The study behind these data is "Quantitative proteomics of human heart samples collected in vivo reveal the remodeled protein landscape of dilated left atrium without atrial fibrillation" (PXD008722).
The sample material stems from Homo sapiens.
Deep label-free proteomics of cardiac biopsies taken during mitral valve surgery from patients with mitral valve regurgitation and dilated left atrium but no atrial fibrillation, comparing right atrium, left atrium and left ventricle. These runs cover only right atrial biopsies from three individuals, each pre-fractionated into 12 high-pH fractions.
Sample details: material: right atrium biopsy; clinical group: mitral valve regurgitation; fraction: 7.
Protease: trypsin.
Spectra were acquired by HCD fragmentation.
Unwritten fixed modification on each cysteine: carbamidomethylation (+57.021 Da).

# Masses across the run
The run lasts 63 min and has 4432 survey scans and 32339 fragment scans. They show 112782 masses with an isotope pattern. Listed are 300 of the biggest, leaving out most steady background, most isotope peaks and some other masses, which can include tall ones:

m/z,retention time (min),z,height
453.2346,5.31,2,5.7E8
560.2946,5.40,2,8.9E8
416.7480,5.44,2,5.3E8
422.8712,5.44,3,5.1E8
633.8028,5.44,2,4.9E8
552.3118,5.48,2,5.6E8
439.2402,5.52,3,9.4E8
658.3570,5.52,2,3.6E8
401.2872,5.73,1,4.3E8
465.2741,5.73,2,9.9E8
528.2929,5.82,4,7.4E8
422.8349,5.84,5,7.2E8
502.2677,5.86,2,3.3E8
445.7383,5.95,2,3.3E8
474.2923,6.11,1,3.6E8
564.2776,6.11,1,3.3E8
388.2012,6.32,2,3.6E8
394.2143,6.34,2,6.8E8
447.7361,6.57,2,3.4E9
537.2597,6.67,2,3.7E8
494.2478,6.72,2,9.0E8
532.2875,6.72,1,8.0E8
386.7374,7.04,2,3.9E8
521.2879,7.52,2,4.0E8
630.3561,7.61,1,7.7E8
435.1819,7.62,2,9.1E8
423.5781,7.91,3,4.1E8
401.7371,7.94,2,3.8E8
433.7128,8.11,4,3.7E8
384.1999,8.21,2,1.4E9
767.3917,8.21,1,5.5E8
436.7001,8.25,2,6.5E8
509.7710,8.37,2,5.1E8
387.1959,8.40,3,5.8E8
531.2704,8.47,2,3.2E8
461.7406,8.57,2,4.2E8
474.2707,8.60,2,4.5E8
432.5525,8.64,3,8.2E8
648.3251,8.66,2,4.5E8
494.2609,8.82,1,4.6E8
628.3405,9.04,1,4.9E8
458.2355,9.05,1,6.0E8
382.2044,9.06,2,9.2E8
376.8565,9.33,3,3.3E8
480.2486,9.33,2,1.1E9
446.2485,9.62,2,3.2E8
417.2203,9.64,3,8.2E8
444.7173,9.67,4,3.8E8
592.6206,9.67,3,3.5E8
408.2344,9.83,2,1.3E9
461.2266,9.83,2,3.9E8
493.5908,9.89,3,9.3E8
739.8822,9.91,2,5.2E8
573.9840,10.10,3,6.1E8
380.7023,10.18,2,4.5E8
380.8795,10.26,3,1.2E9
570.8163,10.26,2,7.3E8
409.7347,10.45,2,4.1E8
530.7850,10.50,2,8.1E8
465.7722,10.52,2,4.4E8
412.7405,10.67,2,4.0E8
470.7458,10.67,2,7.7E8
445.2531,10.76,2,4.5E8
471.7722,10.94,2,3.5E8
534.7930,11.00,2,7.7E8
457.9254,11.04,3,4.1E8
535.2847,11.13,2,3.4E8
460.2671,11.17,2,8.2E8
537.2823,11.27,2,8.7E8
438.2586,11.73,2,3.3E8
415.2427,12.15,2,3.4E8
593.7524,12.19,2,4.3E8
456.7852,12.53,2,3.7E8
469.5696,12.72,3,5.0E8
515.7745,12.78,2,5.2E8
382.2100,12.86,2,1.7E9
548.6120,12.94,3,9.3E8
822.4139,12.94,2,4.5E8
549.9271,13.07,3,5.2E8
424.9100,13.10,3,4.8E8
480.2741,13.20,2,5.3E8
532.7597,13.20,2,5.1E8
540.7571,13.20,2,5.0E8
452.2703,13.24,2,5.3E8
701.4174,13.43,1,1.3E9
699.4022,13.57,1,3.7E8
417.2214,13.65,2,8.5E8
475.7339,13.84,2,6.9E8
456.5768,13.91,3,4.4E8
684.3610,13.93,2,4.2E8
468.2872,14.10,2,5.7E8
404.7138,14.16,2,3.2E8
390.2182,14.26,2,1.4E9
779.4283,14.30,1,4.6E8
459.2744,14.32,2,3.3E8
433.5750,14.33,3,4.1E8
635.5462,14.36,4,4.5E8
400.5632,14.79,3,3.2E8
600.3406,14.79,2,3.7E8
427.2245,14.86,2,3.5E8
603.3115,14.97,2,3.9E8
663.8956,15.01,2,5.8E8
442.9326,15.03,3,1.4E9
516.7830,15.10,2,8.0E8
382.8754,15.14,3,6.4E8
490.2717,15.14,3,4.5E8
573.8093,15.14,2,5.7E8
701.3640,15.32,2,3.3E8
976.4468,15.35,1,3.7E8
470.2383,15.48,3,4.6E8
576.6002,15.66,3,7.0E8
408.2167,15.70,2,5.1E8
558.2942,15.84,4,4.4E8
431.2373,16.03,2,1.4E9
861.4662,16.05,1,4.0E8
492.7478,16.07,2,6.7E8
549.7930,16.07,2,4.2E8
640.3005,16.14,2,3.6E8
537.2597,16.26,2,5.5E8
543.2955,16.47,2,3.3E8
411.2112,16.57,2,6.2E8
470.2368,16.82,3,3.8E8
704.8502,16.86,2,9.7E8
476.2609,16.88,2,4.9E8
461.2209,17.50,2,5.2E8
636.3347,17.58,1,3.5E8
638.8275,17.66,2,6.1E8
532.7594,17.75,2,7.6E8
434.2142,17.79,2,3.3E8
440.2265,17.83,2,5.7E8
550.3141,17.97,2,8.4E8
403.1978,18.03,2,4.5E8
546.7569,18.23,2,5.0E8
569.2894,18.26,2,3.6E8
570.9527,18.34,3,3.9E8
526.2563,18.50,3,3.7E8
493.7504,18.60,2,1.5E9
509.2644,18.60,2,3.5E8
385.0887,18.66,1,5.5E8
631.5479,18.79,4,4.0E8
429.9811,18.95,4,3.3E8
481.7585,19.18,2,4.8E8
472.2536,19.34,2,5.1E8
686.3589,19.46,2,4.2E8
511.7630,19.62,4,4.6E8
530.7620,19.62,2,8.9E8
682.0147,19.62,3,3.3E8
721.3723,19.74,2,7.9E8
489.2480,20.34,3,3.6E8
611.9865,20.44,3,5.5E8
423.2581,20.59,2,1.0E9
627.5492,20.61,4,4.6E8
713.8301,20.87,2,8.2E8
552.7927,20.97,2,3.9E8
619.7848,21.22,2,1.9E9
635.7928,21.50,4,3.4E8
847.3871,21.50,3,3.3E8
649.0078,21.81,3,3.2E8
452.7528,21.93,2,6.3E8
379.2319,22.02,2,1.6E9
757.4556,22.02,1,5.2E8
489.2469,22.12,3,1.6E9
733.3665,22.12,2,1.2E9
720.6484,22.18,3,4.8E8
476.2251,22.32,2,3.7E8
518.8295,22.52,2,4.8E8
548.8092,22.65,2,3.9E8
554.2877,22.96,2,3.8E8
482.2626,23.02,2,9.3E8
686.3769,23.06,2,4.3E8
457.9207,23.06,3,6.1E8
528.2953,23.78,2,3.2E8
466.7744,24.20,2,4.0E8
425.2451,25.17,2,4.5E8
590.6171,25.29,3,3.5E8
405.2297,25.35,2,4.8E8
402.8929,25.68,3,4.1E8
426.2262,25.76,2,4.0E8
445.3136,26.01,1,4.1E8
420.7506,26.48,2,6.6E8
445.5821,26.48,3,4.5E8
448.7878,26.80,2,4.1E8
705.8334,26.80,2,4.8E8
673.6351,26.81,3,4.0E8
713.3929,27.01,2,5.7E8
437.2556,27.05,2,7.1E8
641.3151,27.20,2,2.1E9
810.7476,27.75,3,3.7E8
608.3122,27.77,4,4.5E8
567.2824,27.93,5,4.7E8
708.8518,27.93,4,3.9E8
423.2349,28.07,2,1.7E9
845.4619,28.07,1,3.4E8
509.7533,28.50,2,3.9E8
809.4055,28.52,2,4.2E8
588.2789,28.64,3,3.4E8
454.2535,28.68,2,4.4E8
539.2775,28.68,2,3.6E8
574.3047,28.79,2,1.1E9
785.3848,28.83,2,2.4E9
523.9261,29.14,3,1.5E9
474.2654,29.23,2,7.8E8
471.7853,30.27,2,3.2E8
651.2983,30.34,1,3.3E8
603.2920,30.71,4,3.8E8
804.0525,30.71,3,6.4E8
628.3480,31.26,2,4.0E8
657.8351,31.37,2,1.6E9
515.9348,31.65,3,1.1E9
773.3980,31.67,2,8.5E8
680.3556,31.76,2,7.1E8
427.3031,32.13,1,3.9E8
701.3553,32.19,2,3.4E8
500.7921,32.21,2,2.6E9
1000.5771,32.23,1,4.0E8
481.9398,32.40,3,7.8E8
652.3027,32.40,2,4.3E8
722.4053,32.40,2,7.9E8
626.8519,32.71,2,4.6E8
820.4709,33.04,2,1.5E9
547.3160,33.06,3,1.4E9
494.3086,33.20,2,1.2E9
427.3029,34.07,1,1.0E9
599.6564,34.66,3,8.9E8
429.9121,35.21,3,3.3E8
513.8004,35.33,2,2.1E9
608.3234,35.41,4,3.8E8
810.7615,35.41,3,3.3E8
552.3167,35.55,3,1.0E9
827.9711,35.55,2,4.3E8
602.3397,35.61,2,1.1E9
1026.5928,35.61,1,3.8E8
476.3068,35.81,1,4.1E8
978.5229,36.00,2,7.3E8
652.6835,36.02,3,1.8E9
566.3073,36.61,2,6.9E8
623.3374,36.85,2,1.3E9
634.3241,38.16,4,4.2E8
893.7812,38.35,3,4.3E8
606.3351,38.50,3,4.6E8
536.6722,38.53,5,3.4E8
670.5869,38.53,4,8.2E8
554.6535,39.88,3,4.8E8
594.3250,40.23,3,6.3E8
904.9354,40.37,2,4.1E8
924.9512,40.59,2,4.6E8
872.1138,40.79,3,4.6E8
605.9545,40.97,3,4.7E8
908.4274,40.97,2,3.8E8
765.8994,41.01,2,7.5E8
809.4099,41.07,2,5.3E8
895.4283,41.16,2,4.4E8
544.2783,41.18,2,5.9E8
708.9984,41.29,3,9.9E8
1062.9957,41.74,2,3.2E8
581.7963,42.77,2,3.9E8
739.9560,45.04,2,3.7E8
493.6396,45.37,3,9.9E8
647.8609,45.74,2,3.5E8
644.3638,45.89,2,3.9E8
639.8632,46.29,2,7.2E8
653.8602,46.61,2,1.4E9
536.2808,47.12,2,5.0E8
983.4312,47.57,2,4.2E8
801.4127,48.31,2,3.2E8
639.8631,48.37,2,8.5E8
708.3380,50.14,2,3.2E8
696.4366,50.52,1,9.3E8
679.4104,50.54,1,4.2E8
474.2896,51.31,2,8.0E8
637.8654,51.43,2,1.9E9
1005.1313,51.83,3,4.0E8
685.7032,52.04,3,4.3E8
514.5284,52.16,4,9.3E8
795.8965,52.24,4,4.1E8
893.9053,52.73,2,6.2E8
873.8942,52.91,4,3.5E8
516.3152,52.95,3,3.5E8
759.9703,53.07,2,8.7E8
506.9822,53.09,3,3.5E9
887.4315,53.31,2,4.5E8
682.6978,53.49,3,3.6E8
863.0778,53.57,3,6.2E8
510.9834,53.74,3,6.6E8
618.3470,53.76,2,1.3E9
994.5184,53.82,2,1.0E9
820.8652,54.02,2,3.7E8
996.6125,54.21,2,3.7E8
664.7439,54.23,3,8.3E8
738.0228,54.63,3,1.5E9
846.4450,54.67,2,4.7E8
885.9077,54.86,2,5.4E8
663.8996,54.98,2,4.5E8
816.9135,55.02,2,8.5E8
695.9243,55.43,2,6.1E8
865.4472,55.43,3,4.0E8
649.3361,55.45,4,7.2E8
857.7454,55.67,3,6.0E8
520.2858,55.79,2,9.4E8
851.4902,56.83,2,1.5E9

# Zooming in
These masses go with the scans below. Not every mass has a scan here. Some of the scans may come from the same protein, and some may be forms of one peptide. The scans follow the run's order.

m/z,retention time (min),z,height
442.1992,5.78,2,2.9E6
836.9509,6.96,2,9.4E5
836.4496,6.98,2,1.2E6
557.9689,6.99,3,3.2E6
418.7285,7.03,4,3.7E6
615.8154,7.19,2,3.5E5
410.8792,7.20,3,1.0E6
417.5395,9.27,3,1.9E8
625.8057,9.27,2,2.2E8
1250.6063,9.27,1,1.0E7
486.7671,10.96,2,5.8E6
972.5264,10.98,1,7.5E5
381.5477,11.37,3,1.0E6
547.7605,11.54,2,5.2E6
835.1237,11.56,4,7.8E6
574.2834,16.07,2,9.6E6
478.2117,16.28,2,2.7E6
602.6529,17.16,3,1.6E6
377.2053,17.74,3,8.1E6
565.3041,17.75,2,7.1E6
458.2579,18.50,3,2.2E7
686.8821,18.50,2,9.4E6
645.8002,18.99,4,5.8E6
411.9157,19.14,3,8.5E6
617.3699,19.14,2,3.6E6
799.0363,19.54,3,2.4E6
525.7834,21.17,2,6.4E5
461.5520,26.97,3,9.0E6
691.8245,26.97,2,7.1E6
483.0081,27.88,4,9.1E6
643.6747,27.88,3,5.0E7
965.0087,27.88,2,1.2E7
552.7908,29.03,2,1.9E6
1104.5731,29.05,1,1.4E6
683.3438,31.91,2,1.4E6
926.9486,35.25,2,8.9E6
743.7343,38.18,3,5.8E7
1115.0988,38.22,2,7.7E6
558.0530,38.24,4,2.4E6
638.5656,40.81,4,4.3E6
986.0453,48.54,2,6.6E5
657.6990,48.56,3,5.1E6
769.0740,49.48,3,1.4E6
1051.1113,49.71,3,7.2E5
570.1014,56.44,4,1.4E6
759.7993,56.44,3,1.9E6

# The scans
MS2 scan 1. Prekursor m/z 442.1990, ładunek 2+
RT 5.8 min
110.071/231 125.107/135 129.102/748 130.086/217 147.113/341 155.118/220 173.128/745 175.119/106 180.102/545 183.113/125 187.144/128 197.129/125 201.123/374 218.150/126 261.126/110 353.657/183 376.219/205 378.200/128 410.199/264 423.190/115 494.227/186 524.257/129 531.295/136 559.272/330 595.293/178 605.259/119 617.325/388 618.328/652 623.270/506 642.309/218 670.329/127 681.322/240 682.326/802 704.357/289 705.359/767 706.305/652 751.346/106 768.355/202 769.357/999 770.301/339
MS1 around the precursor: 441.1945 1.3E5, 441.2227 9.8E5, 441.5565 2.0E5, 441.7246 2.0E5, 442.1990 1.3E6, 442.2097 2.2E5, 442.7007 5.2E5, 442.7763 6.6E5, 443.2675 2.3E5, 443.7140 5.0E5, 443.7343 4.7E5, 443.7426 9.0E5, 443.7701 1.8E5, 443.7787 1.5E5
Sequence: IM(+15.99)EAM(+15.99)EK, secure
Source protein: Peptidyl-prolyl cis-trans isomerase NIMA-interacting 4 (PIN4, Q9Y237)
Peak labels:
y1-H2O	129.102
y1-NH3	130.086
y1	147.113
b2-CH4SO	197.129
b2	261.126
prec-CH4SO++	410.199
y3	423.190
y4	494.227
y5-CH4SO	559.272
y5-H2O	605.259
y5	623.270
y6-CH4SO	706.305
y6	770.301

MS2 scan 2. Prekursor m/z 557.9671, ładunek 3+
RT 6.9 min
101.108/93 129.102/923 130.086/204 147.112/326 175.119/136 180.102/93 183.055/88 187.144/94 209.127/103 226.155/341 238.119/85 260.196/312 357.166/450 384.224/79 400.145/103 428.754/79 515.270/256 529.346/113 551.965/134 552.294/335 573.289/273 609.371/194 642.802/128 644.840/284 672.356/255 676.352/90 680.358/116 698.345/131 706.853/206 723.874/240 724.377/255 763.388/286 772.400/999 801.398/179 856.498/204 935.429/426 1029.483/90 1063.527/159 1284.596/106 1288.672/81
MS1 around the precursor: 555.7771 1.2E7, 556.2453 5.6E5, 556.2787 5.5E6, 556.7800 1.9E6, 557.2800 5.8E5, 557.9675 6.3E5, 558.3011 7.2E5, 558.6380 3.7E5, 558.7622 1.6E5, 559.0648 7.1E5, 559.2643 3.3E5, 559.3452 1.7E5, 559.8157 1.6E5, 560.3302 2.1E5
Sequence: KPSAPKKGDSSAEELK, secure
Source protein: Large ribosomal subunit protein eL13 (RPL13, P26373)
Peak labels:
a1	101.108
y1-H2O	129.102
y1-NH3	130.086
y1	147.112
b2-NH3	209.127
b2	226.155
y2	260.196
b4	384.224
y15+++	515.270
prec-H2O+++	551.965
prec-NH3+++	552.294
b6	609.371
y12++	644.840
y6	676.352
y13++	680.358
b14-NH3++	698.345
b14++	706.853
y14++	723.874
y14++ iso1	724.377
y7	763.388
y15++	772.400
y9	935.429
y10	1063.527
y12	1288.672

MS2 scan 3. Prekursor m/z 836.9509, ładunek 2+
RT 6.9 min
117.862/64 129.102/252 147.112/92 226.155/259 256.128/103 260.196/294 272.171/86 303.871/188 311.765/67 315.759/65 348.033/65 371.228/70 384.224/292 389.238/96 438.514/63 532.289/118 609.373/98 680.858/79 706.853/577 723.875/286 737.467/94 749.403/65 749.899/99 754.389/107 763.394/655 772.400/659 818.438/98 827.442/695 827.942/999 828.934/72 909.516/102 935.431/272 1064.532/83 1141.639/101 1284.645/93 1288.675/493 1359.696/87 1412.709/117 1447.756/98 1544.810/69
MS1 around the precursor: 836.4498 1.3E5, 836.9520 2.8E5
Sequence: KPSAPKKGDSSAEELK as its M+1 isotope, secure
Source protein: Large ribosomal subunit protein eL13 (RPL13, P26373)
Peak labels:
y1-H2O	129.102
y1	147.112
b2	226.155
PSA internal	256.128
y2	260.196
y3-H2O	371.228
b4	384.224
y3	389.238
b6	609.373
b14++	706.853
y14++	723.875
b7	737.467
b15-H2O++	754.389
y15++	772.400
prec-H2O++	827.442
prec-NH3++	827.942
b9	909.516
y9	935.431
y12	1288.675
b14	1412.709

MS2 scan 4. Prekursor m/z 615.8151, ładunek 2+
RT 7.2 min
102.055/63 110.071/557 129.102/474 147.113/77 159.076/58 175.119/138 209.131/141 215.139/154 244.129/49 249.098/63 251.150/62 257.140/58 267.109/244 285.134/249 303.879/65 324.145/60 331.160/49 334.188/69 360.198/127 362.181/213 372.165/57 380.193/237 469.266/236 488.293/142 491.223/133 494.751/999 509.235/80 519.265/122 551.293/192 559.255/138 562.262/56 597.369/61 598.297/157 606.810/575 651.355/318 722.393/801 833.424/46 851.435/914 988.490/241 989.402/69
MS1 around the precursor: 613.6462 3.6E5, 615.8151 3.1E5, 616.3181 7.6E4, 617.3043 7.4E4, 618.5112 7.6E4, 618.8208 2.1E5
Sequence: ELHEAYKNAR, secure
Source protein: LIM and calponin homology domains-containing protein 1 (LIMCH1, Q9UPQ0)
Peak labels:
a1	102.055
imm(H)	110.071
y1	175.119
a2	215.139
HE-H2O internal	249.098
LH internal	251.150
HE internal	267.109
y3	360.198
b3-H2O	362.181
b3	380.193
y4	488.293
b4-H2O	491.223
y8++	494.751
b4	509.235
y9++	551.293
b5-H2O	562.262
prec-H2O++	606.810
y5	651.355
y6	722.393
y7-H2O	833.424
y7	851.435
y8	988.490

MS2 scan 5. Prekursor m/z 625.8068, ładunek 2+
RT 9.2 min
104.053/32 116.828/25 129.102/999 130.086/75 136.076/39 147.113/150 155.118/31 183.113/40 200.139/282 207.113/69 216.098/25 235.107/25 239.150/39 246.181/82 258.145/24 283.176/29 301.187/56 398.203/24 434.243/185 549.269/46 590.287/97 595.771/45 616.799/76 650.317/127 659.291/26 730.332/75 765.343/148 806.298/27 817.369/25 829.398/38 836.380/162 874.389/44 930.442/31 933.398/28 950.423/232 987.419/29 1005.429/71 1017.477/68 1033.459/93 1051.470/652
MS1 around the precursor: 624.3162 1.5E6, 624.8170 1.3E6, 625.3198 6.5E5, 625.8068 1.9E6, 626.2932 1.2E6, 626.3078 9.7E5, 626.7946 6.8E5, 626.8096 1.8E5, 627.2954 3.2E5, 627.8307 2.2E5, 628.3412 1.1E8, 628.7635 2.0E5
Sequence: AKTNADTDGMVK, secure
Source protein: Dihydrolipoyl dehydrogenase, mitochondrial (DLD, P09622)
Peak labels:
imm(M)	104.053
y1-H2O	129.102
y1-NH3	130.086
y1	147.113
b2-NH3	183.113
b2	200.139
TN internal	216.098
y2	246.181
b3-H2O	283.176
b3	301.187
b4-NH3	398.203
y4	434.243
y5	549.269
y11++	590.287
prec-H2O++	616.799
y6	650.317
y7	765.343
b8	817.369
y8	836.380
b9	874.389
y9-NH3	933.398
y9	950.423
b10-H2O	987.419
b10	1005.429
y10-H2O	1033.459
y10	1051.470

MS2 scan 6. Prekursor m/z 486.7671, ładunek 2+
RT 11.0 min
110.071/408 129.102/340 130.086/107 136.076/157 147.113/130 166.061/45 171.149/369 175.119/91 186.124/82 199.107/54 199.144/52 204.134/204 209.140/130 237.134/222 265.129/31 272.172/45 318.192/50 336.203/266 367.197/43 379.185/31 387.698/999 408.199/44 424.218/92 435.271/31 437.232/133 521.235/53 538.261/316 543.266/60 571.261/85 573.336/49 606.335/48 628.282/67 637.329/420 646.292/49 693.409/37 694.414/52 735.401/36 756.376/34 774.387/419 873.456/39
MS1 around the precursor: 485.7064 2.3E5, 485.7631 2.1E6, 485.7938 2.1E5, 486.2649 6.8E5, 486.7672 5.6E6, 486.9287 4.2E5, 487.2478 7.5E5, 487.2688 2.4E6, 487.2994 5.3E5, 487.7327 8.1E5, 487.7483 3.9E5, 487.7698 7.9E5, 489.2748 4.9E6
Sequence: VVHVNGYGK, secure
Source protein: Dihydrolipoyl dehydrogenase, mitochondrial (DLD, P09622)
Peak labels:
imm(H)	110.071
y1-H2O	129.102
y1-NH3	130.086
imm(Y)	136.076
y1	147.113
a2	171.149
y2-H2O	186.124
b2	199.144
y2	204.134
VH-CO internal	209.140
VH internal	237.134
b3-H2O	318.192
b3	336.203
y3	367.197
y7-NH3++	379.185
y7++	387.698
HVNG internal	408.199
y4	424.218
b4	435.271
y8++	437.232
y5-NH3	521.235
y5	538.261
b6	606.335
y6	637.329
y7	774.387
y8	873.456

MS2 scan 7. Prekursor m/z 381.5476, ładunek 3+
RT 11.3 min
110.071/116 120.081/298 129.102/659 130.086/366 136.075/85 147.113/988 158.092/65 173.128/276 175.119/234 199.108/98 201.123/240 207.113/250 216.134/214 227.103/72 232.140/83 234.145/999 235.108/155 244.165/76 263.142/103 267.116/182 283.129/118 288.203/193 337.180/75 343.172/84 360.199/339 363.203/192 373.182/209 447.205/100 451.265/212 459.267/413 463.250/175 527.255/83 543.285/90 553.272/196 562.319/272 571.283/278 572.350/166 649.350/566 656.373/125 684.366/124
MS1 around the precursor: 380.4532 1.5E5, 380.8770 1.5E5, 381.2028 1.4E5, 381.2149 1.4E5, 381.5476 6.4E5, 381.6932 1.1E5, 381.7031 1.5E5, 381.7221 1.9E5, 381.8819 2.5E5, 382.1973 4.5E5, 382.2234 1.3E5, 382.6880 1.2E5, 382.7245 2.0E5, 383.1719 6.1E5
Sequence: RESPTIVQGR, secure
Source protein: Histidine--tRNA ligase, mitochondrial (HARS2, P49590)
Peak labels:
y1-NH3	158.092
y1	175.119
y2	232.140
y3-NH3	343.172
y3	360.199
b3	373.182
y4	459.267
a5	543.285
b5-H2O	553.272
b5	571.283
y5	572.350
y6-NH3	656.373
b6	684.366

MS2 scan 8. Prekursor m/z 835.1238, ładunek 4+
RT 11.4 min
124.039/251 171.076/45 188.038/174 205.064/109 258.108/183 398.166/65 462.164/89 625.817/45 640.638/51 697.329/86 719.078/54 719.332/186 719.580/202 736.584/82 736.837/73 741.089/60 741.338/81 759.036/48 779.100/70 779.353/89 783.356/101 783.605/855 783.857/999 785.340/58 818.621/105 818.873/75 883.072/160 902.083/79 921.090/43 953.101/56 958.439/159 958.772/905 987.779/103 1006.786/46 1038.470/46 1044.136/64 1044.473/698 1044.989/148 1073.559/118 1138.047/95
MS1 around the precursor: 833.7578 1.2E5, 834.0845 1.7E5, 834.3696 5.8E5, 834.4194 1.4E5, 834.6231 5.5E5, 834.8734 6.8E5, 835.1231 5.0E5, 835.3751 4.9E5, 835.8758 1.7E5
Sequence: unknown

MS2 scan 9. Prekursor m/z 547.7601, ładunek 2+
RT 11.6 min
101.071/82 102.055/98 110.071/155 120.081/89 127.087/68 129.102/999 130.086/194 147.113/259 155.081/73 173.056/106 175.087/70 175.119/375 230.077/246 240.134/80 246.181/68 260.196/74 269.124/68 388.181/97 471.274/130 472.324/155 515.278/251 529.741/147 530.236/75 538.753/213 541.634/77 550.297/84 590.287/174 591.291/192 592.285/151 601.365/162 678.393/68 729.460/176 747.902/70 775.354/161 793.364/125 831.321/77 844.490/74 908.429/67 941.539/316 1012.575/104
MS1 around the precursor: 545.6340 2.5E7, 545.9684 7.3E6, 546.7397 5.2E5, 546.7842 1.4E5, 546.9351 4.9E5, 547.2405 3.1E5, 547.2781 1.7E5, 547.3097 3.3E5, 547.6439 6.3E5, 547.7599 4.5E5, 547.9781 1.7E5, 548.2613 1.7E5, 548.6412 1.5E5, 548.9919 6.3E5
Sequence: ESW(+31.99)EREVK, outside chance
Source protein: NADH dehydrogenase [ubiquinone] 1 beta subcomplex subunit 9 (NDUFB9, Q9Y6M9), if the peptide is right
Peak labels:
a1	102.055
y1-H2O	129.102
y1-NH3	130.086
y1	147.113
y2	246.181
prec-H2O++	538.753
b6-H2O	831.321

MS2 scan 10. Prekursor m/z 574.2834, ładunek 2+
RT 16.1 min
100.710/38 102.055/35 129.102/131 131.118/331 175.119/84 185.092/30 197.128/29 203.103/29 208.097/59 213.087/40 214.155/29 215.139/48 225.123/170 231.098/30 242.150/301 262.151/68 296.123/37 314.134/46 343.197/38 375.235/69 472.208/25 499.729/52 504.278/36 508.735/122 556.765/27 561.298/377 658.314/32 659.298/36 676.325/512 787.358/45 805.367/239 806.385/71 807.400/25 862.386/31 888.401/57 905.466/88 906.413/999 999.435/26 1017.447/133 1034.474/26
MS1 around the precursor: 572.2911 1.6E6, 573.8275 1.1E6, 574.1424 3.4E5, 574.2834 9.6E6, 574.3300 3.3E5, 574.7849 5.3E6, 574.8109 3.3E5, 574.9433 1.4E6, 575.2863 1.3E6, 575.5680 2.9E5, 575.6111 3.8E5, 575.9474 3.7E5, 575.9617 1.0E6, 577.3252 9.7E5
Sequence: LQTEDEREK, favoured
Peak labels:
imm(E)	102.055
y1-H2O	129.102
TE-CO internal	203.103
TE-H2O internal	213.087
a2	214.155
b2-NH3	225.123
TE internal	231.098
b2	242.150
b3	343.197
y8-H2O++	508.735
y4	561.298
y5-H2O	658.314
y5-NH3	659.298
y5	676.325
y6-H2O	787.358
y6	805.367
y7-H2O	888.401
y7	906.413
y8-NH3	1017.447
y8	1034.474

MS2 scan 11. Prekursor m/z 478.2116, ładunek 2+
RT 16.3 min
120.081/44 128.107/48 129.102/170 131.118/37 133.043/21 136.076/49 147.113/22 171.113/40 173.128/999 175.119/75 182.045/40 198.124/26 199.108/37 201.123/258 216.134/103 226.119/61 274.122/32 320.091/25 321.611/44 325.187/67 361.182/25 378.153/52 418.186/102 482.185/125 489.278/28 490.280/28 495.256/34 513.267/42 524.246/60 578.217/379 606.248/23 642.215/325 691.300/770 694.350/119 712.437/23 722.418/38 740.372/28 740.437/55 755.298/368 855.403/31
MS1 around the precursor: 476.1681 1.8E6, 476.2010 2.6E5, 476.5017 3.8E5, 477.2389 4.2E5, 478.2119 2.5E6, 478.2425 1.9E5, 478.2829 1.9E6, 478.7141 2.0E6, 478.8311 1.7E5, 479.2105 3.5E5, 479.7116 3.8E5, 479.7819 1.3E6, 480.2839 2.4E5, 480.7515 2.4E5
Sequence: SILCCM(+15.99)R, probable
Source protein: Adenosine deaminase (ADA, P00813)
Peak labels:
imm(C(cam))	133.043
a2	173.128
y1	175.119
b2	201.123
LC internal	274.122
y4++	321.611
y5++	378.153
y3-CH4SO	418.186
y3	482.185
y4-CH4SO	578.217
y4	642.215
y5-CH4SO	691.300
y5	755.298

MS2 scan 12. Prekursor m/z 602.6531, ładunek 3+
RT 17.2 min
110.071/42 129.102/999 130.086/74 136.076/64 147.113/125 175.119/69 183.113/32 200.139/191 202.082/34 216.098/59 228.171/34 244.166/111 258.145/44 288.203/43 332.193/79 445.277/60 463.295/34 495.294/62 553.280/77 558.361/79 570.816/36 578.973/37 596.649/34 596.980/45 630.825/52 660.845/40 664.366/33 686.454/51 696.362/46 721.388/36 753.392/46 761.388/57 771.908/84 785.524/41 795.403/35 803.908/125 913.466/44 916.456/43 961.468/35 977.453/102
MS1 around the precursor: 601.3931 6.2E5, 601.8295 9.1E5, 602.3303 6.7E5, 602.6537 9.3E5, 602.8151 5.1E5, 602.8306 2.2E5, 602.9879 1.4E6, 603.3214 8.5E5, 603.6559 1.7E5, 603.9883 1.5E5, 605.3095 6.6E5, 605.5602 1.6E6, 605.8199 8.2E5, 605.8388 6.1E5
Sequence: AKTNADTDGM(+15.99)VKILGQK, secure
Source protein: Dihydrolipoyl dehydrogenase, mitochondrial (DLD, P09622)
Peak labels:
y1-H2O	129.102
y1-NH3	130.086
y1	147.113
b2-NH3	183.113
b2	200.139
y2-NH3	258.145
y3	332.193
y4	445.277
y9-CH4SO++	463.295
y9++	495.294
y5	558.361
y16+++	578.973
prec-H2O+++	596.649
prec-NH3+++	596.980
y12++	660.845
y13-CH4SO++	664.366
y6	686.454
y13++	696.362
y15-CH4SO++	771.908
y7	785.524
y15-NH3++	795.403
y15++	803.908

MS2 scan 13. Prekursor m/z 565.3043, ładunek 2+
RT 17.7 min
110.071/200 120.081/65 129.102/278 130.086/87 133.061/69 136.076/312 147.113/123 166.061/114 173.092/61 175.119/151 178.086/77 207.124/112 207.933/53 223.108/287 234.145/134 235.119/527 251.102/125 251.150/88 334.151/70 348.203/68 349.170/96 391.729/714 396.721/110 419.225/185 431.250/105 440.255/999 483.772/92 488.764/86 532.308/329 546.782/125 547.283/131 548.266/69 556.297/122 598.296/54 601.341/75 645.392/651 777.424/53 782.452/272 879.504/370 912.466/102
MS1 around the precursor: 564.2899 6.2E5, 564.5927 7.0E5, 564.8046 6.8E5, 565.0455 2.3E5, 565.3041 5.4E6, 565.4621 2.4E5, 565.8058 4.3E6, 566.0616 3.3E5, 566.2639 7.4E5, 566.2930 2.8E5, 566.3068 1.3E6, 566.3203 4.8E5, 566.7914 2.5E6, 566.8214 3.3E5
Sequence: YSPHLLANSK, secure
Source protein: Adenosine deaminase (ADA, P00813)
Peak labels:
imm(H)	110.071
y1-H2O	129.102
y1-NH3	130.086
imm(Y)	136.076
y1	147.113
PH-CO internal	207.124
a2	223.108
y2	234.145
PH internal	235.119
b2	251.102
HL internal	251.150
PHL internal	348.203
y7++	391.729
y4	419.225
y8-H2O++	431.250
y8++	440.255
y9++	483.772
y5	532.308
prec-H2O++	556.297
b5	598.296
y6	645.392
y7	782.452
y8	879.504

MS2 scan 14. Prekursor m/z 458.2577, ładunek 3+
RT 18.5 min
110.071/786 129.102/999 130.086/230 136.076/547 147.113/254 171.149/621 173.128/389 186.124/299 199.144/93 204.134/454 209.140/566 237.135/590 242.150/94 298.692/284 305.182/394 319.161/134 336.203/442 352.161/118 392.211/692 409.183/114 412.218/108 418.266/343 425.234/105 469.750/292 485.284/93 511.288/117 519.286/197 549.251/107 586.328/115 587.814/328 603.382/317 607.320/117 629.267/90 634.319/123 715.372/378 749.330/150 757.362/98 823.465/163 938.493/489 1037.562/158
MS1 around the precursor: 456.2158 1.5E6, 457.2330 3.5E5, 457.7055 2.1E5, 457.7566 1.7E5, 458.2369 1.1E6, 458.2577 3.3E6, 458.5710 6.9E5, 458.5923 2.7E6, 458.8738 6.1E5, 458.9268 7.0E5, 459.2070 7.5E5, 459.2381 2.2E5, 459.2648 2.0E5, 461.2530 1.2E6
Relative to scan 6, the neutral mass is about 400.23 Da heavier. Recurring here: that scan's b2, b3, y1 and y2. Shifted by that mass, divided by the ion's charge: scan 6's y5 to 938.493 (y9 here), y6 to 1037.562 (y10 here), y7++ to 587.814 (y11++ here).
Sequence: VVHVN(+0.98)GYGKITGK, secure
Source protein: Dihydrolipoyl dehydrogenase, mitochondrial (DLD, P09622)
Peak labels:
imm(H)	110.071
y1-H2O	129.102
y1-NH3	130.086
imm(Y)	136.076
y1	147.113
a2	171.149
y2-H2O	186.124
b2	199.144
y2	204.134
VH-CO internal	209.140
VH internal	237.135
y3	305.182
b3	336.203
HVN(+0.98) internal	352.161
y11+++	392.211
HVN(+0.98)G internal	409.183
y4	418.266
y12+++	425.234
y9++	469.750
y10++	519.286
y11++	587.814
y6	603.382
b6	607.320
y8	823.465
y9	938.493
y10	1037.562

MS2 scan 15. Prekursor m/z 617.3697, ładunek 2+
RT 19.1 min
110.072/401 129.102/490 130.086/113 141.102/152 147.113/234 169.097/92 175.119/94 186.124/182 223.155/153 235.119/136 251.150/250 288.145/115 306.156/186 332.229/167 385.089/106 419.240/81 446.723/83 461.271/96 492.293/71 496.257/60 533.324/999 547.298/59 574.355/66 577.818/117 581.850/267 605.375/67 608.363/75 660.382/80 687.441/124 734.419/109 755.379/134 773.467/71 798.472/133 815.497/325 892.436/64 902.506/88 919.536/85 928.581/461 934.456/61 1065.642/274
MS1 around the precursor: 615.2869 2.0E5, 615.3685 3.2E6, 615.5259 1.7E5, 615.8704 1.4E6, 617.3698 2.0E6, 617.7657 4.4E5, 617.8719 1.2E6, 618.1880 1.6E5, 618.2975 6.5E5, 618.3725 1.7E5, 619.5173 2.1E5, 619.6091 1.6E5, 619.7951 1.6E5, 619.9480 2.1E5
Sequence: APHLQLIEGKK, secure
Source protein: Band 4.1-like protein 2 (EPB41L2, O43491)
Peak labels:
imm(H)	110.072
y1-H2O	129.102
y1-NH3	130.086
a2	141.102
y1	147.113
b2	169.097
GK internal	186.124
HL-CO internal	223.155
PH internal	235.119
HL internal	251.150
b3-H2O	288.145
b3	306.156
y3	332.229
b4	419.240
y4	461.271
HLQL internal	492.293
y9++	533.324
b5	547.298
y5	574.355
y10++	581.850
prec-H2O++	608.363
b6	660.382
y6	687.441
b7	773.467
y7-NH3	798.472
y7	815.497
b8	902.506
y8	928.581
y9	1065.642

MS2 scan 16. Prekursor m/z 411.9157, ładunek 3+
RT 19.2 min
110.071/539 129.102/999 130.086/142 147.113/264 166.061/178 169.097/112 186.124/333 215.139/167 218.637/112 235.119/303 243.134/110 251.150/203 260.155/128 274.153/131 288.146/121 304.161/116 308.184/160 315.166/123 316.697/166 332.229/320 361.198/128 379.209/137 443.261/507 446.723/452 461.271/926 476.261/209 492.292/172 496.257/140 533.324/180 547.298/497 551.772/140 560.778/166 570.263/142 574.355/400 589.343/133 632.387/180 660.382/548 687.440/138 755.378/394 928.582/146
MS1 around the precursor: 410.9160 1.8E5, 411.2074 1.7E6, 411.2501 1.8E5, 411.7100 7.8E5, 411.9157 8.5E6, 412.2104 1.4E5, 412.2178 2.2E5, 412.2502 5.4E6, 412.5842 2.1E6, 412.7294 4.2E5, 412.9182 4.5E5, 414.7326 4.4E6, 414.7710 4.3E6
The same neutral mass as scan 15, in a different charge state and at about the same time. The peaks in common include scan 15's b6, y1, y3, y4, y5, y6, y8 and y9++.
Sequence: APHLQLIEGKK, secure
Source protein: Band 4.1-like protein 2 (EPB41L2, O43491)
Peak labels:
imm(H)	110.071
y1-H2O	129.102
y1-NH3	130.086
y1	147.113
b2	169.097
GK internal	186.124
IE-CO internal	215.139
PH internal	235.119
IE internal	243.134
HL internal	251.150
b5++	274.153
b3-H2O	288.146
EGK internal	315.166
y3	332.229
HLQ internal	379.209
y4-H2O	443.261
y4	461.271
PHLQ internal	476.261
HLQL internal	492.292
y9++	533.324
b5	547.298
y5	574.355
PHLQL internal	589.343
a6	632.387
b6	660.382
y6	687.440
y8	928.582

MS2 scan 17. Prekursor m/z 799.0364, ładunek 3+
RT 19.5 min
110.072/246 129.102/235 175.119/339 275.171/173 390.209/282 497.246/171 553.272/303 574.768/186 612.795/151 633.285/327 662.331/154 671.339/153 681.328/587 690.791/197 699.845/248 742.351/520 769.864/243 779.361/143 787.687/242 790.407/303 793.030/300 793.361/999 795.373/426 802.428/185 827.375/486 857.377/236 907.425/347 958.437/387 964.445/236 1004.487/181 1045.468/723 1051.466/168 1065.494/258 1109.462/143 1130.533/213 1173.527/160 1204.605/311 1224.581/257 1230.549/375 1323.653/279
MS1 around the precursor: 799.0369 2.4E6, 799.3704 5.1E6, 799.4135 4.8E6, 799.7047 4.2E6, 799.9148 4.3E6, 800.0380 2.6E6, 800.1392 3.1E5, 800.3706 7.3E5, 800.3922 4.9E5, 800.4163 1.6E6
Sequence: HRDLLHNEDRHDDYFQER, probable
Source protein: Cleavage and polyadenylation specificity factor subunit 7 (CPSF7, Q8N684)
Peak labels:
imm(H)	110.072
y1	175.119
y9++	633.285
y5	742.351
b12++	769.864
prec-H2O+++	793.030
prec-NH3+++	793.361
b13++	827.375
y6	857.377
y16++	1051.466
y8	1109.462
b9	1130.533
Another precursor seems to contribute: AKGHSLSDGLEEVQK/2 at m/z 799.41, with y2 275.171, y7 802.428, y9 1004.487, y11 1204.605, b12 1224.581, b13 1323.653

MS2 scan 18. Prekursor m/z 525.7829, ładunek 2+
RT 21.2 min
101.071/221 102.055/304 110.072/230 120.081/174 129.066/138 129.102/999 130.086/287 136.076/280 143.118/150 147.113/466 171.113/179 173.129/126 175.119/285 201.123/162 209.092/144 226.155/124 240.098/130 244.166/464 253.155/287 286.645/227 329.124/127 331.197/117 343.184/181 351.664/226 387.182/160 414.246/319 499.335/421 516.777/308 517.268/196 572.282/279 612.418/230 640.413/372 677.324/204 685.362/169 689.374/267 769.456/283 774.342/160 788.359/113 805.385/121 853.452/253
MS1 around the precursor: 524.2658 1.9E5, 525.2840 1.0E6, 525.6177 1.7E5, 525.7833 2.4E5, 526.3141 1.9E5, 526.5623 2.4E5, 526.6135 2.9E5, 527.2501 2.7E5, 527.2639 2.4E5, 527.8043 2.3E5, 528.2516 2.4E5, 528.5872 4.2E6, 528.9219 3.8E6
Sequence: QPDLEHALK, uncertain
Source protein: Ribosome-releasing factor 2, mitochondrial (GFM2, Q969S9), if the peptide is right
Peak labels:
a1	101.071
imm(E)	102.055
imm(H)	110.072
y1-H2O	129.102
y1-NH3	130.086
y1	147.113
b2-NH3	209.092
b6-H2O++	351.664
b7-H2O++	387.182
prec-H2O++	516.777
prec-NH3++	517.268
b7-NH3	774.342

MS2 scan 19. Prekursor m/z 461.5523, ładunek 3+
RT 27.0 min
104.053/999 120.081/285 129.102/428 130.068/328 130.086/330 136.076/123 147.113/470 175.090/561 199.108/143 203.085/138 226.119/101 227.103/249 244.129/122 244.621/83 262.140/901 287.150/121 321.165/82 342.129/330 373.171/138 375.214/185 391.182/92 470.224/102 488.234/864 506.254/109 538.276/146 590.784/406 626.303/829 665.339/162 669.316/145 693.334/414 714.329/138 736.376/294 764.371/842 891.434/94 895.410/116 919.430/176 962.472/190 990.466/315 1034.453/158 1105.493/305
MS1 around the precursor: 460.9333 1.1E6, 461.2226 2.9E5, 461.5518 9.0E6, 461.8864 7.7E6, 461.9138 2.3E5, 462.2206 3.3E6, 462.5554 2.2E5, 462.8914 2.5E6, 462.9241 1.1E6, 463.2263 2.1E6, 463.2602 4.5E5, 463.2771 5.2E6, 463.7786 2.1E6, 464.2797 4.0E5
Sequence: MAFRYPEPEDK, secure
Source protein: NAD-dependent malic enzyme, mitochondrial (ME2, P23368)
Peak labels:
imm(M)	104.053
imm(F)	120.081
y1-H2O	129.102
y1-NH3	130.086
imm(Y)	136.076
y1	147.113
a2	175.090
PE-CO internal	199.108
b2	203.085
PE internal	227.103
y2-H2O	244.129
y4++	244.621
y2	262.140
PED internal	342.129
y3-H2O	373.171
AFR internal	375.214
y3	391.182
y4-H2O	470.224
y4	488.234
b4	506.254
AFRY internal	538.276
y9++	590.784
y10++	626.303
b5	669.316
y6	714.329
b7	895.410

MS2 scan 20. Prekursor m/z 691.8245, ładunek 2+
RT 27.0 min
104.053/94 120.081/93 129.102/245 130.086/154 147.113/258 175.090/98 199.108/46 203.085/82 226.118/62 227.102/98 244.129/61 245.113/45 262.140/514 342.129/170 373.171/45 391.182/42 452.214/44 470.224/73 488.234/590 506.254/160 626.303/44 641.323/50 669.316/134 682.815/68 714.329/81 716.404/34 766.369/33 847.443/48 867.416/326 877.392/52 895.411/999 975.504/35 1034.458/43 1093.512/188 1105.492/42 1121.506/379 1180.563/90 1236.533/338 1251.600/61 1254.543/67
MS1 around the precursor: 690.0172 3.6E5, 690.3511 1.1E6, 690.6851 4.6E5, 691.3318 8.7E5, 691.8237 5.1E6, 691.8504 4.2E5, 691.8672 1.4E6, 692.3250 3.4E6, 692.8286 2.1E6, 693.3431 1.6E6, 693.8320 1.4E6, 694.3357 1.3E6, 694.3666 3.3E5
Same neutral mass as scan 19, in a different charge state and at about the same time. The peaks in common include scan 19's b5, b7, y1, y2, y3, y4, y6 and y10++.
Sequence: MAFRYPEPEDK, secure
Source protein: NAD-dependent malic enzyme, mitochondrial (ME2, P23368)
Peak labels:
imm(M)	104.053
imm(F)	120.081
y1-H2O	129.102
y1-NH3	130.086
y1	147.113
a2	175.090
PE-CO internal	199.108
b2	203.085
PE internal	227.102
y2-H2O	244.129
y2-NH3	245.113
y2	262.140
PED internal	342.129
y3-H2O	373.171
y3	391.182
y4-H2O	470.224
y4	488.234
b4	506.254
y10++	626.303
a5	641.323
b5	669.316
prec-H2O++	682.815
y6	714.329
b6	766.369
a7	867.416
y7	877.392
b7	895.411
a9	1093.512
b9	1121.506
y9	1180.563
b10	1236.533
y10	1251.600

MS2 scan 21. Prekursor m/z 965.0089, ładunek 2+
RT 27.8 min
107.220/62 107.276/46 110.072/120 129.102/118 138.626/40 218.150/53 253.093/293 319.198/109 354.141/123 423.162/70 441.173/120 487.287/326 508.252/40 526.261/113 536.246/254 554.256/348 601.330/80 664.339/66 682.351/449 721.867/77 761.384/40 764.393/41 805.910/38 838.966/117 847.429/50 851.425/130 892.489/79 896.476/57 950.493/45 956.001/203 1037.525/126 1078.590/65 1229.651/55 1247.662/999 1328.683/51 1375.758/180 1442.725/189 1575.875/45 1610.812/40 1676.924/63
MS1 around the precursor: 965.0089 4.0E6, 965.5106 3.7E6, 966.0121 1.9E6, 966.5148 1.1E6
Sequence: HDTSLKPISVSYNPATAK, secure
Source protein: Carbonic anhydrase 1 (CA1, P00915)
Peak labels:
imm(H)	110.072
y1-H2O	129.102
y2	218.150
b2	253.093
y3	319.198
b3	354.141
b4-H2O	423.162
b4	441.173
y5	487.287
a5	526.261
b5-H2O	536.246
b5	554.256
y6	601.330
b6-H2O	664.339
b6	682.351
b13++	721.867
y7	764.393
b15++	805.910
y16++	838.966
b16-H2O++	847.429
y8	851.425
b8	892.489
y17++	896.476
y9	950.493
prec-H2O++	956.001
y10	1037.525
b10	1078.590
y12-H2O	1229.651
y12	1247.662
b12	1328.683
y13	1375.758
b13	1442.725
y15	1575.875
b15	1610.812
y16	1676.924

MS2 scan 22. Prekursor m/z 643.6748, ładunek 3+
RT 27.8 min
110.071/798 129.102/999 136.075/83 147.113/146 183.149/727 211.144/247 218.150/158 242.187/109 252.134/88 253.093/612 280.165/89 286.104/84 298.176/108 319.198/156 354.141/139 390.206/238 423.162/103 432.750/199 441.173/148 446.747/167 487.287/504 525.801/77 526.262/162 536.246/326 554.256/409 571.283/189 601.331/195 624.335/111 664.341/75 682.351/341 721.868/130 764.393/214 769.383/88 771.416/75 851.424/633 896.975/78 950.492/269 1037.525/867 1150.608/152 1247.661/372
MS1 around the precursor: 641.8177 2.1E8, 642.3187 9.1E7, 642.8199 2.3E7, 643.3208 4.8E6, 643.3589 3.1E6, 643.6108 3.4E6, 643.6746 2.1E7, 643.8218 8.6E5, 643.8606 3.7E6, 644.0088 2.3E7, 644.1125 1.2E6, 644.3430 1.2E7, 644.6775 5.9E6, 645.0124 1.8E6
Same neutral mass as scan 21, at another charge and at about the same time. Recurring here: that scan's y3, y5, y6, y7, y8, y9, y10 and y12.
Sequence: HDTSLKPISVSYNPATAK, secure
Source protein: Carbonic anhydrase 1 (CA1, P00915)
Peak labels:
imm(H)	110.071
y1-H2O	129.102
imm(Y)	136.075
y1	147.113
PI-CO internal	183.149
PI internal	211.144
y2	218.150
LK internal	242.187
b2	253.093
PIS-H2O internal	280.165
PIS internal	298.176
y3	319.198
b3	354.141
b7++	390.206
b4-H2O	423.162
b4	441.173
b8++	446.747
y5	487.287
a5	526.262
b5-H2O	536.246
b5	554.256
y6	601.331
y12++	624.335
b6-H2O	664.341
b6	682.351
b13++	721.868
y7	764.393
y8	851.424
y9	950.492
y10	1037.525
y11	1150.608
y12	1247.661

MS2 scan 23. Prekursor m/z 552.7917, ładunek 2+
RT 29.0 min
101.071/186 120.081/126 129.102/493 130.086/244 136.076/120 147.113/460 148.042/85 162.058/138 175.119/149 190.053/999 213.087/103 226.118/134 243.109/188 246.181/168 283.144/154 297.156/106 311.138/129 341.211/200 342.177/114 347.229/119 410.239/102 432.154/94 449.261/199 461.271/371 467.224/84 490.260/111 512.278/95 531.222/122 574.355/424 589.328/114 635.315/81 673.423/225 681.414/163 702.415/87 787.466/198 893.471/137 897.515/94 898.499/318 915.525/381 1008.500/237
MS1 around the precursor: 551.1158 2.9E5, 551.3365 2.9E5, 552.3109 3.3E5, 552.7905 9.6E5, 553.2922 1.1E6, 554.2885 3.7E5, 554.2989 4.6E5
Sequence: (+42.01)-M(+15.99)QNVINTVK, secure
Source protein: Ubiquitin-like-conjugating enzyme ATG3 (ATG3, Q9NT62)
Peak labels:
imm(Q)	101.071
y1-H2O	129.102
y1-NH3	130.086
y1	147.113
a1	162.058
b1	190.053
QN internal	243.109
y2	246.181
QNV internal	342.177
y3	347.229
b3	432.154
y8-H2O++	449.261
y4	461.271
b4-CH4SO	467.224
b4	531.222
y5	574.355
y6	673.423
y7	787.466
y8-H2O	897.515
y8-NH3	898.499
y8	915.525

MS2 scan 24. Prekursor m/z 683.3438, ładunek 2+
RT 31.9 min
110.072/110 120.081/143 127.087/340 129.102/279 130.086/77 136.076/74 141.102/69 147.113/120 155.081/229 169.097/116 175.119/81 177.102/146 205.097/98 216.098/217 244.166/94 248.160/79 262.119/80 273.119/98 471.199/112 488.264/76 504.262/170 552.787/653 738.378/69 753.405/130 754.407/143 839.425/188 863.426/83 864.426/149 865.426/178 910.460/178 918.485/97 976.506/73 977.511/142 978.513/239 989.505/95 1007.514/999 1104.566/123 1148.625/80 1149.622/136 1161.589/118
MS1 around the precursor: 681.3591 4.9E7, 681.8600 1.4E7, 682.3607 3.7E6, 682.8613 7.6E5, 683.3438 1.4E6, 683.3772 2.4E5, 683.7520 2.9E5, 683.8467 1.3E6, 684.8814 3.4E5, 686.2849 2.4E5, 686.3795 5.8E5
Sequence: GFGPPATNQFTTK, secure
Source protein: Receptor-type tyrosine-protein phosphatase mu (PTPRM, P28827)
Peak labels:
imm(F)	120.081
GP-CO internal	127.087
y1-H2O	129.102
y1-NH3	130.086
PA-CO internal	141.102
y1	147.113
GP internal	155.081
PA internal	169.097
a2	177.102
b2	205.097
TN internal	216.098
y2	248.160
b3	262.119
y9++	504.262
y10++	552.787
y6	738.378
y7	839.425
y8	910.460
y9-H2O	989.505
y9	1007.514
y10	1104.566
y11	1161.589

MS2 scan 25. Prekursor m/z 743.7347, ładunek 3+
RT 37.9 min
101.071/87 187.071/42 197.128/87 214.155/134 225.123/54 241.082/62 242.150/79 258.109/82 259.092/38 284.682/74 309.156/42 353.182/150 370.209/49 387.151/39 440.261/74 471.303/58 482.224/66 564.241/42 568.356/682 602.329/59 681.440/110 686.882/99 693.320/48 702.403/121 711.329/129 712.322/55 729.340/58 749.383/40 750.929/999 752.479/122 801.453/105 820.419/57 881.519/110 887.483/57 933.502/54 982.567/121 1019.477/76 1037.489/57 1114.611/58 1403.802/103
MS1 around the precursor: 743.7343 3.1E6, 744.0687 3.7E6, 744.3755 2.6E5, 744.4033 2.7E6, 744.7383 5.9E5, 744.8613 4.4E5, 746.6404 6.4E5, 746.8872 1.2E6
Sequence: QLQEETPPGGPLTEALPPARK, secure
Source protein: NADH dehydrogenase [ubiquinone] 1 beta subcomplex subunit 9 (NDUFB9, Q9Y6M9)
Peak labels:
a1	101.071
a2	214.155
b2-NH3	225.123
EE-H2O internal	241.082
b2	242.150
QE internal	258.109
EE internal	259.092
y5++	284.682
PPGG internal	309.156
b3-NH3	353.182
b3	370.209
QEE internal	387.151
y4	471.303
b4-NH3	482.224
y5	568.356
y6	681.440
y14++	702.403
b6-H2O	711.329
b6	729.340
y15++	750.929
y7	752.479
y16++	801.453
y8	881.519
y9	982.567
b10-H2O	1019.477
b10	1037.489
y14	1403.802

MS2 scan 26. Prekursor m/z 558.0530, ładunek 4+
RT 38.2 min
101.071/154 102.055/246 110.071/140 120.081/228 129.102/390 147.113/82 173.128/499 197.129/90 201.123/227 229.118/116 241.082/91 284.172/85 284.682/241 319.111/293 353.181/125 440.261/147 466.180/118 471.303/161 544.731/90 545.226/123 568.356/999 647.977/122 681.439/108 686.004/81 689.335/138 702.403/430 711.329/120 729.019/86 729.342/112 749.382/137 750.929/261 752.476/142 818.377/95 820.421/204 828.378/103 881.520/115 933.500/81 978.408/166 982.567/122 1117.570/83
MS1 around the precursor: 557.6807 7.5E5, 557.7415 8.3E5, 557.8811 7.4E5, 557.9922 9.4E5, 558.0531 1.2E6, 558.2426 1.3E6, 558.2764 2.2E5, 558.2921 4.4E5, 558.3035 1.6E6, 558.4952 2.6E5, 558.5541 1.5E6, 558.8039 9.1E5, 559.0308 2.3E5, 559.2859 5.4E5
Same neutral mass as scan 25, at another charge and at about the same time. Shared peaks include that scan's y5, y5++, y6, y7, y8, y9, y14++ and y15++.
Sequence: QLQEETPPGGPLTEALPPARK, probable
Source protein: NADH dehydrogenase [ubiquinone] 1 beta subcomplex subunit 9 (NDUFB9, Q9Y6M9)
Peak labels:
a1	101.071
imm(E)	102.055
y1-H2O	129.102
y1	147.113
y5++	284.682
b3-NH3	353.181
y4	471.303
y5	568.356
y6	681.439
y14++	702.403
b6-H2O	711.329
b6	729.342
y15++	750.929
y7	752.476
y8	881.520
y9	982.567

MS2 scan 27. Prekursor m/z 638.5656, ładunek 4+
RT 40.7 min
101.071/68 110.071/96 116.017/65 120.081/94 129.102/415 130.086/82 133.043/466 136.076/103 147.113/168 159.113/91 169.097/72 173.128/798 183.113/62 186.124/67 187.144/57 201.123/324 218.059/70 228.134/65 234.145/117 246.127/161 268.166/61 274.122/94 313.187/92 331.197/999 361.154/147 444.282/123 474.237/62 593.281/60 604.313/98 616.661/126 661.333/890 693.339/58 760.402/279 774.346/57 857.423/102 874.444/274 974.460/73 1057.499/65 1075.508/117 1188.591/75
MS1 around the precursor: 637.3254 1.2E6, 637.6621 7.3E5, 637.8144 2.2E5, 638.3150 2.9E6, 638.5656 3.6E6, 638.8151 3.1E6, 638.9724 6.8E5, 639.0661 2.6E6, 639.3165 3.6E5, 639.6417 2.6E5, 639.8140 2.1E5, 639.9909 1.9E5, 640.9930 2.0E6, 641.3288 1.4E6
Sequence: TVCIEKNETLGGTCLNVGCIPSK as its M+1 isotope, secure
Source protein: Dihydrolipoyl dehydrogenase, mitochondrial (DLD, P09622)
Peak labels:
y1-H2O	129.102
y1-NH3	130.086
imm(C(cam))	133.043
y1	147.113
a2	173.128
b2-H2O	183.113
b2	201.123
GC internal	218.059
LN internal	228.134
y2	234.145
CI-CO internal	246.127
CI internal	274.122
y3-H2O	313.187
y3	331.197
b3	361.154
y4	444.282
b4	474.237
y5	604.313
y6	661.333
b13-H2O++	693.339
y7	760.402
y8-NH3	857.423
y8	874.444
b8	974.460
b9-H2O	1057.499
b9	1075.508
b10	1188.591

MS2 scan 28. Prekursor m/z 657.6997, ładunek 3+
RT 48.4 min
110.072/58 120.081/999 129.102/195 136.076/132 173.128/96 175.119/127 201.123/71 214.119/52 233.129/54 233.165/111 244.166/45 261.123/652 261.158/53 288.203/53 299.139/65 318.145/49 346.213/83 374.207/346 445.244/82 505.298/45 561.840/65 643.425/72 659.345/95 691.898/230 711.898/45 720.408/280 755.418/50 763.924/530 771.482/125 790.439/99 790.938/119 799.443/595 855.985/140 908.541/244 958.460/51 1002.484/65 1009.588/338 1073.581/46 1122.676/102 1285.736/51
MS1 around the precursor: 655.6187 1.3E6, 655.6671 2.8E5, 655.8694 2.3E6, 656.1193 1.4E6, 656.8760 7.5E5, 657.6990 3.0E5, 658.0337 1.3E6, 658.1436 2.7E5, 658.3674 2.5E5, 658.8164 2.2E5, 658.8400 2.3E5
Sequence: (+42.01)-AFLASGPYLTHQQKVLR, secure
Source protein: NADH dehydrogenase [ubiquinone] 1 beta subcomplex subunit 9 (NDUFB9, Q9Y6M9)
Peak labels:
imm(H)	110.072
imm(F)	120.081
imm(Y)	136.076
y1	175.119
a2	233.129
FL-CO internal	233.165
b2	261.123
FL internal	261.158
y2	288.203
GPY internal	318.145
a3	346.213
b3	374.207
b4	445.244
y8++	505.298
y9++	561.840
y5	643.425
y11++	691.898
y12-NH3++	711.898
y12++	720.408
y13-NH3++	755.418
y13++	763.924
y6	771.482
y14-H2O++	790.439
y14-H2O++ iso1	790.938
y14++	799.443
y15++	855.985
y7	908.541
y8	1009.588
y9	1122.676
y10	1285.736

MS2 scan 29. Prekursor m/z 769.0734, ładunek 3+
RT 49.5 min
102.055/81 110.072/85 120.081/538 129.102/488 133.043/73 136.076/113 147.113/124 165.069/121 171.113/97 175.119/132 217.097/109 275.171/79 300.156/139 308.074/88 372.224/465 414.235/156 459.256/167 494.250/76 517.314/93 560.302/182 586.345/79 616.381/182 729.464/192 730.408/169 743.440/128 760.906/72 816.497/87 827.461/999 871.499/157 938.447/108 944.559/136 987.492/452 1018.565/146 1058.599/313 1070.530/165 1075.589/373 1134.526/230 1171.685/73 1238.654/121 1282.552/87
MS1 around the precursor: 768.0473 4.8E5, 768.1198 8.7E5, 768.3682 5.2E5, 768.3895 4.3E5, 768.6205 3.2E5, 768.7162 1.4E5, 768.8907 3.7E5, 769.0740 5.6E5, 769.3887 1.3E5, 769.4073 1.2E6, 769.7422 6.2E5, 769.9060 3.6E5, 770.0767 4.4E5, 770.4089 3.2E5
Sequence: GAIKFVLSGANIM(+15.99)CPGLTSPGAK, secure
Source protein: Malignant T-cell-amplified sequence 1 (MCTS1, Q9ULC4) (or a close relative)
Peak labels:
imm(F)	120.081
y1-H2O	129.102
imm(C(cam))	133.043
y1	147.113
GL internal	171.113
y3	275.171
M(+15.99)C internal	308.074
y4	372.224
y9++	414.235
y5	459.256
y10++	494.250
b5	517.314
y6	560.302
b12++	586.345
b6	616.381
b7	729.464
y8	730.408
b8	816.497
y9	827.461
b10	944.559
y10	987.492
b11	1058.599
y11-CH4SO	1070.530
y11	1134.526
b12	1171.685

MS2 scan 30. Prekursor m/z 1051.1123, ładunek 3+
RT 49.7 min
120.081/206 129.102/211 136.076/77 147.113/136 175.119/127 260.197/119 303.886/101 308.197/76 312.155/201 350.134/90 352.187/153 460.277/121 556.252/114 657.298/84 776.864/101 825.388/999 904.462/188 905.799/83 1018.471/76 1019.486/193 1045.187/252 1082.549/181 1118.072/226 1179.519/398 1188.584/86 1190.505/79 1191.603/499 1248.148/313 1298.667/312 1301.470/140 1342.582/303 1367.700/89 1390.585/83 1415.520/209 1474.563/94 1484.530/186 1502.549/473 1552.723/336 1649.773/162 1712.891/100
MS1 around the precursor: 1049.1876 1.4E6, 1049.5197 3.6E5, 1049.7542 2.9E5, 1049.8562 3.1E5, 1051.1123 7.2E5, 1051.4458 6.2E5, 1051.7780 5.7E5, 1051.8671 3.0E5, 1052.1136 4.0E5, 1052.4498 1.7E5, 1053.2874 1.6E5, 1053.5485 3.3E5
Sequence: HSDFASNCCSINSPPLYCDSEIDAELK with a sodium ion in place of a proton (+21.982 Da); the site is not settled, uncertain
Source protein: Vitamin D-binding protein (GC, P02774), if the peptide is right
Peak labels:
imm(F)	120.081
y1-H2O	129.102
imm(Y)	136.076
y1	147.113
y2	260.197
PPL internal	308.197
y4	460.277
y13++	776.864
y14++	825.388
y8	904.462
y9	1019.486
y10	1179.519
b11	1301.470
y11	1342.582
b12	1415.520
b13-H2O	1484.530
b13	1502.549
y13	1552.723
y14	1649.773

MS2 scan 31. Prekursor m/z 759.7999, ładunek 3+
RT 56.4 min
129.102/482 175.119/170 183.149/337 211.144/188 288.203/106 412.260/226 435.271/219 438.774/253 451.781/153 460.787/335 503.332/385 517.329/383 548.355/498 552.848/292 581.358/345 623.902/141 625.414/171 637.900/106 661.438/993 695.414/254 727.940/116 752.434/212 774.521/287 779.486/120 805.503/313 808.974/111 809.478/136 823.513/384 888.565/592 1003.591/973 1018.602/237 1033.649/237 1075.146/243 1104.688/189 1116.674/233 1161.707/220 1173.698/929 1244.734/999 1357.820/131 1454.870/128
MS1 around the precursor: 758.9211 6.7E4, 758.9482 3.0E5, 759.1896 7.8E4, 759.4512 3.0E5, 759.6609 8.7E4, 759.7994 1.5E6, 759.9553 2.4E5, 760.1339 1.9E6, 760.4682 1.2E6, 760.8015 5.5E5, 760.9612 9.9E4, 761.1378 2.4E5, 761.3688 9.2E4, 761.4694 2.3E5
Sequence: KINRLPTPIAGLDNIILFLR, secure
Source protein: LIM and calponin homology domains-containing protein 1 (LIMCH1, Q9UPQ0)
Peak labels:
y1	175.119
LP-CO internal	183.149
LP internal	211.144
y2	288.203
b7++	412.260
y3	435.271
b8-H2O++	451.781
b8++	460.787
b9++	517.329
y4	548.355
b10++	552.848
b11++	581.358
b5	625.414
b12++	637.900
y5	661.438
b13++	695.414
y13++	727.940
b14++	752.434
y6	774.521
b7-H2O	805.503
b15++	808.974
b15++ iso1	809.478
b7	823.513
y7	888.565
y8	1003.591
y18++	1018.602
b9	1033.649
y19++	1075.146
b10	1104.688
y9	1116.674
b11	1161.707
y10	1173.698
y11	1244.734
y12	1357.820
y13	1454.870

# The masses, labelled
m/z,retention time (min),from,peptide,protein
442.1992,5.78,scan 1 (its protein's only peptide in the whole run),IM(+15.99)EAM(+15.99)EK,PIN4 (rests on one peptide)
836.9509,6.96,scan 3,KPSAPKKGDSSAEELK as its M+1 isotope,RPL13
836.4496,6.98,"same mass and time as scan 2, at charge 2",KPSAPKKGDSSAEELK,RPL13
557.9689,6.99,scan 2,KPSAPKKGDSSAEELK,RPL13
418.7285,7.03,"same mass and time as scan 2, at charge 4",KPSAPKKGDSSAEELK,RPL13
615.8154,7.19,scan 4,ELHEAYKNAR,LIMCH1
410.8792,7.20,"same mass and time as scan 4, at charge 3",ELHEAYKNAR,LIMCH1
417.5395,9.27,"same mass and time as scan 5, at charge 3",AKTNADTDGMVK,DLD
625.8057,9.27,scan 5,AKTNADTDGMVK,DLD
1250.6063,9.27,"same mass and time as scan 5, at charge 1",AKTNADTDGMVK,DLD
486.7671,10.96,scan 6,VVHVNGYGK,DLD
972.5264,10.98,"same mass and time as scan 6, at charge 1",VVHVNGYGK,DLD
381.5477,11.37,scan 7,RESPTIVQGR,HARS2
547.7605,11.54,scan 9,ESW(+31.99)EREVK (only a guess),"NDUFB9, if the peptide is right"
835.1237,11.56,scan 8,no label,-
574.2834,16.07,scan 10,LQTEDEREK (uncertain),-
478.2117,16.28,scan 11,SILCCM(+15.99)R,ADA
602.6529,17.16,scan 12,AKTNADTDGM(+15.99)VKILGQK,DLD
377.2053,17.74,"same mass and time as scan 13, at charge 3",YSPHLLANSK,ADA
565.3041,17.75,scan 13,YSPHLLANSK,ADA
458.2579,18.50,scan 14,VVHVN(+0.98)GYGKITGK,DLD
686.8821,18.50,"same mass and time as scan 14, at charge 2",VVHVN(+0.98)GYGKITGK,DLD
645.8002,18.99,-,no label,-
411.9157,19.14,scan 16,APHLQLIEGKK,EPB41L2
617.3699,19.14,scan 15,APHLQLIEGKK,EPB41L2
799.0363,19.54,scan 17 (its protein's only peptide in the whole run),HRDLLHNEDRHDDYFQER,CPSF7 (rests on one peptide)
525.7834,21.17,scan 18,QPDLEHALK (uncertain),"GFM2, if the peptide is right"
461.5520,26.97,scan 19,MAFRYPEPEDK,ME2
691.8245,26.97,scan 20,MAFRYPEPEDK,ME2
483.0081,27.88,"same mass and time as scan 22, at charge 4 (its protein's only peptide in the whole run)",HDTSLKPISVSYNPATAK,CA1 (rests on one peptide)
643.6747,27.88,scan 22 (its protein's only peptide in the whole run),HDTSLKPISVSYNPATAK,CA1 (rests on one peptide)
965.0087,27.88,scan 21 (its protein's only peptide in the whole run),HDTSLKPISVSYNPATAK,CA1 (rests on one peptide)
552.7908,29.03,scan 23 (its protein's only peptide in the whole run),(+42.01)-M(+15.99)QNVINTVK,ATG3 (rests on one peptide)
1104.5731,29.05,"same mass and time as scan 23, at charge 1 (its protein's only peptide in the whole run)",(+42.01)-M(+15.99)QNVINTVK,ATG3 (rests on one peptide)
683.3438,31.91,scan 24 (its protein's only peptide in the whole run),GFGPPATNQFTTK,PTPRM (rests on one peptide)
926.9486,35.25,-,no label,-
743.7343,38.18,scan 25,QLQEETPPGGPLTEALPPARK,NDUFB9
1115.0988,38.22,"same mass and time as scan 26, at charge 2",QLQEETPPGGPLTEALPPARK,NDUFB9
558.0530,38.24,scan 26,QLQEETPPGGPLTEALPPARK,NDUFB9
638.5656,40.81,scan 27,TVCIEKNETLGGTCLNVGCIPSK as its M+1 isotope,DLD
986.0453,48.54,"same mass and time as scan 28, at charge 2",(+42.01)-AFLASGPYLTHQQKVLR,NDUFB9
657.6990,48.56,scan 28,(+42.01)-AFLASGPYLTHQQKVLR,NDUFB9
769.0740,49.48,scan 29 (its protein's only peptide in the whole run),GAIKFVLSGANIM(+15.99)CPGLTSPGAK,MCTS1 (or a close relative) (rests on one peptide)
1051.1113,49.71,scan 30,"HSDFASNCCSINSPPLYCDSEIDAELK and a sodium ion in place of a proton (+21.982 Da), position not fixed by the fragments (only a guess)","GC, if the peptide is right"
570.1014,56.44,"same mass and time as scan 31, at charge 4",KINRLPTPIAGLDNIILFLR,LIMCH1
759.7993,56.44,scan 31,KINRLPTPIAGLDNIILFLR,LIMCH1

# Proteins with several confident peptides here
- Scans 4 and 31: 2 peptides of LIM and calponin homology domains-containing protein 1 (LIMCH1, Q9UPQ0). These scans cover residues 68-87 and 425-434 of its 1083 residues.
- Scans 5, 6, 12, 14 and 27: 5 peptides of Dihydrolipoyl dehydrogenase, mitochondrial (DLD, P09622). These scans cover residues 67-89, 147-159 and 429-445 of its 509 residues.
- Scans 11 and 13: 2 peptides of Adenosine deaminase (ADA, P00813). These scans cover residues 102-111 and 150-156 of its 363 residues.
- Scans 25, 26 and 28: 2 peptides of NADH dehydrogenase [ubiquinone] 1 beta subcomplex subunit 9 (NDUFB9, Q9Y6M9). These scans cover residues 2-18 and 139-159 of its 179 residues. Scan 9 may belong here too.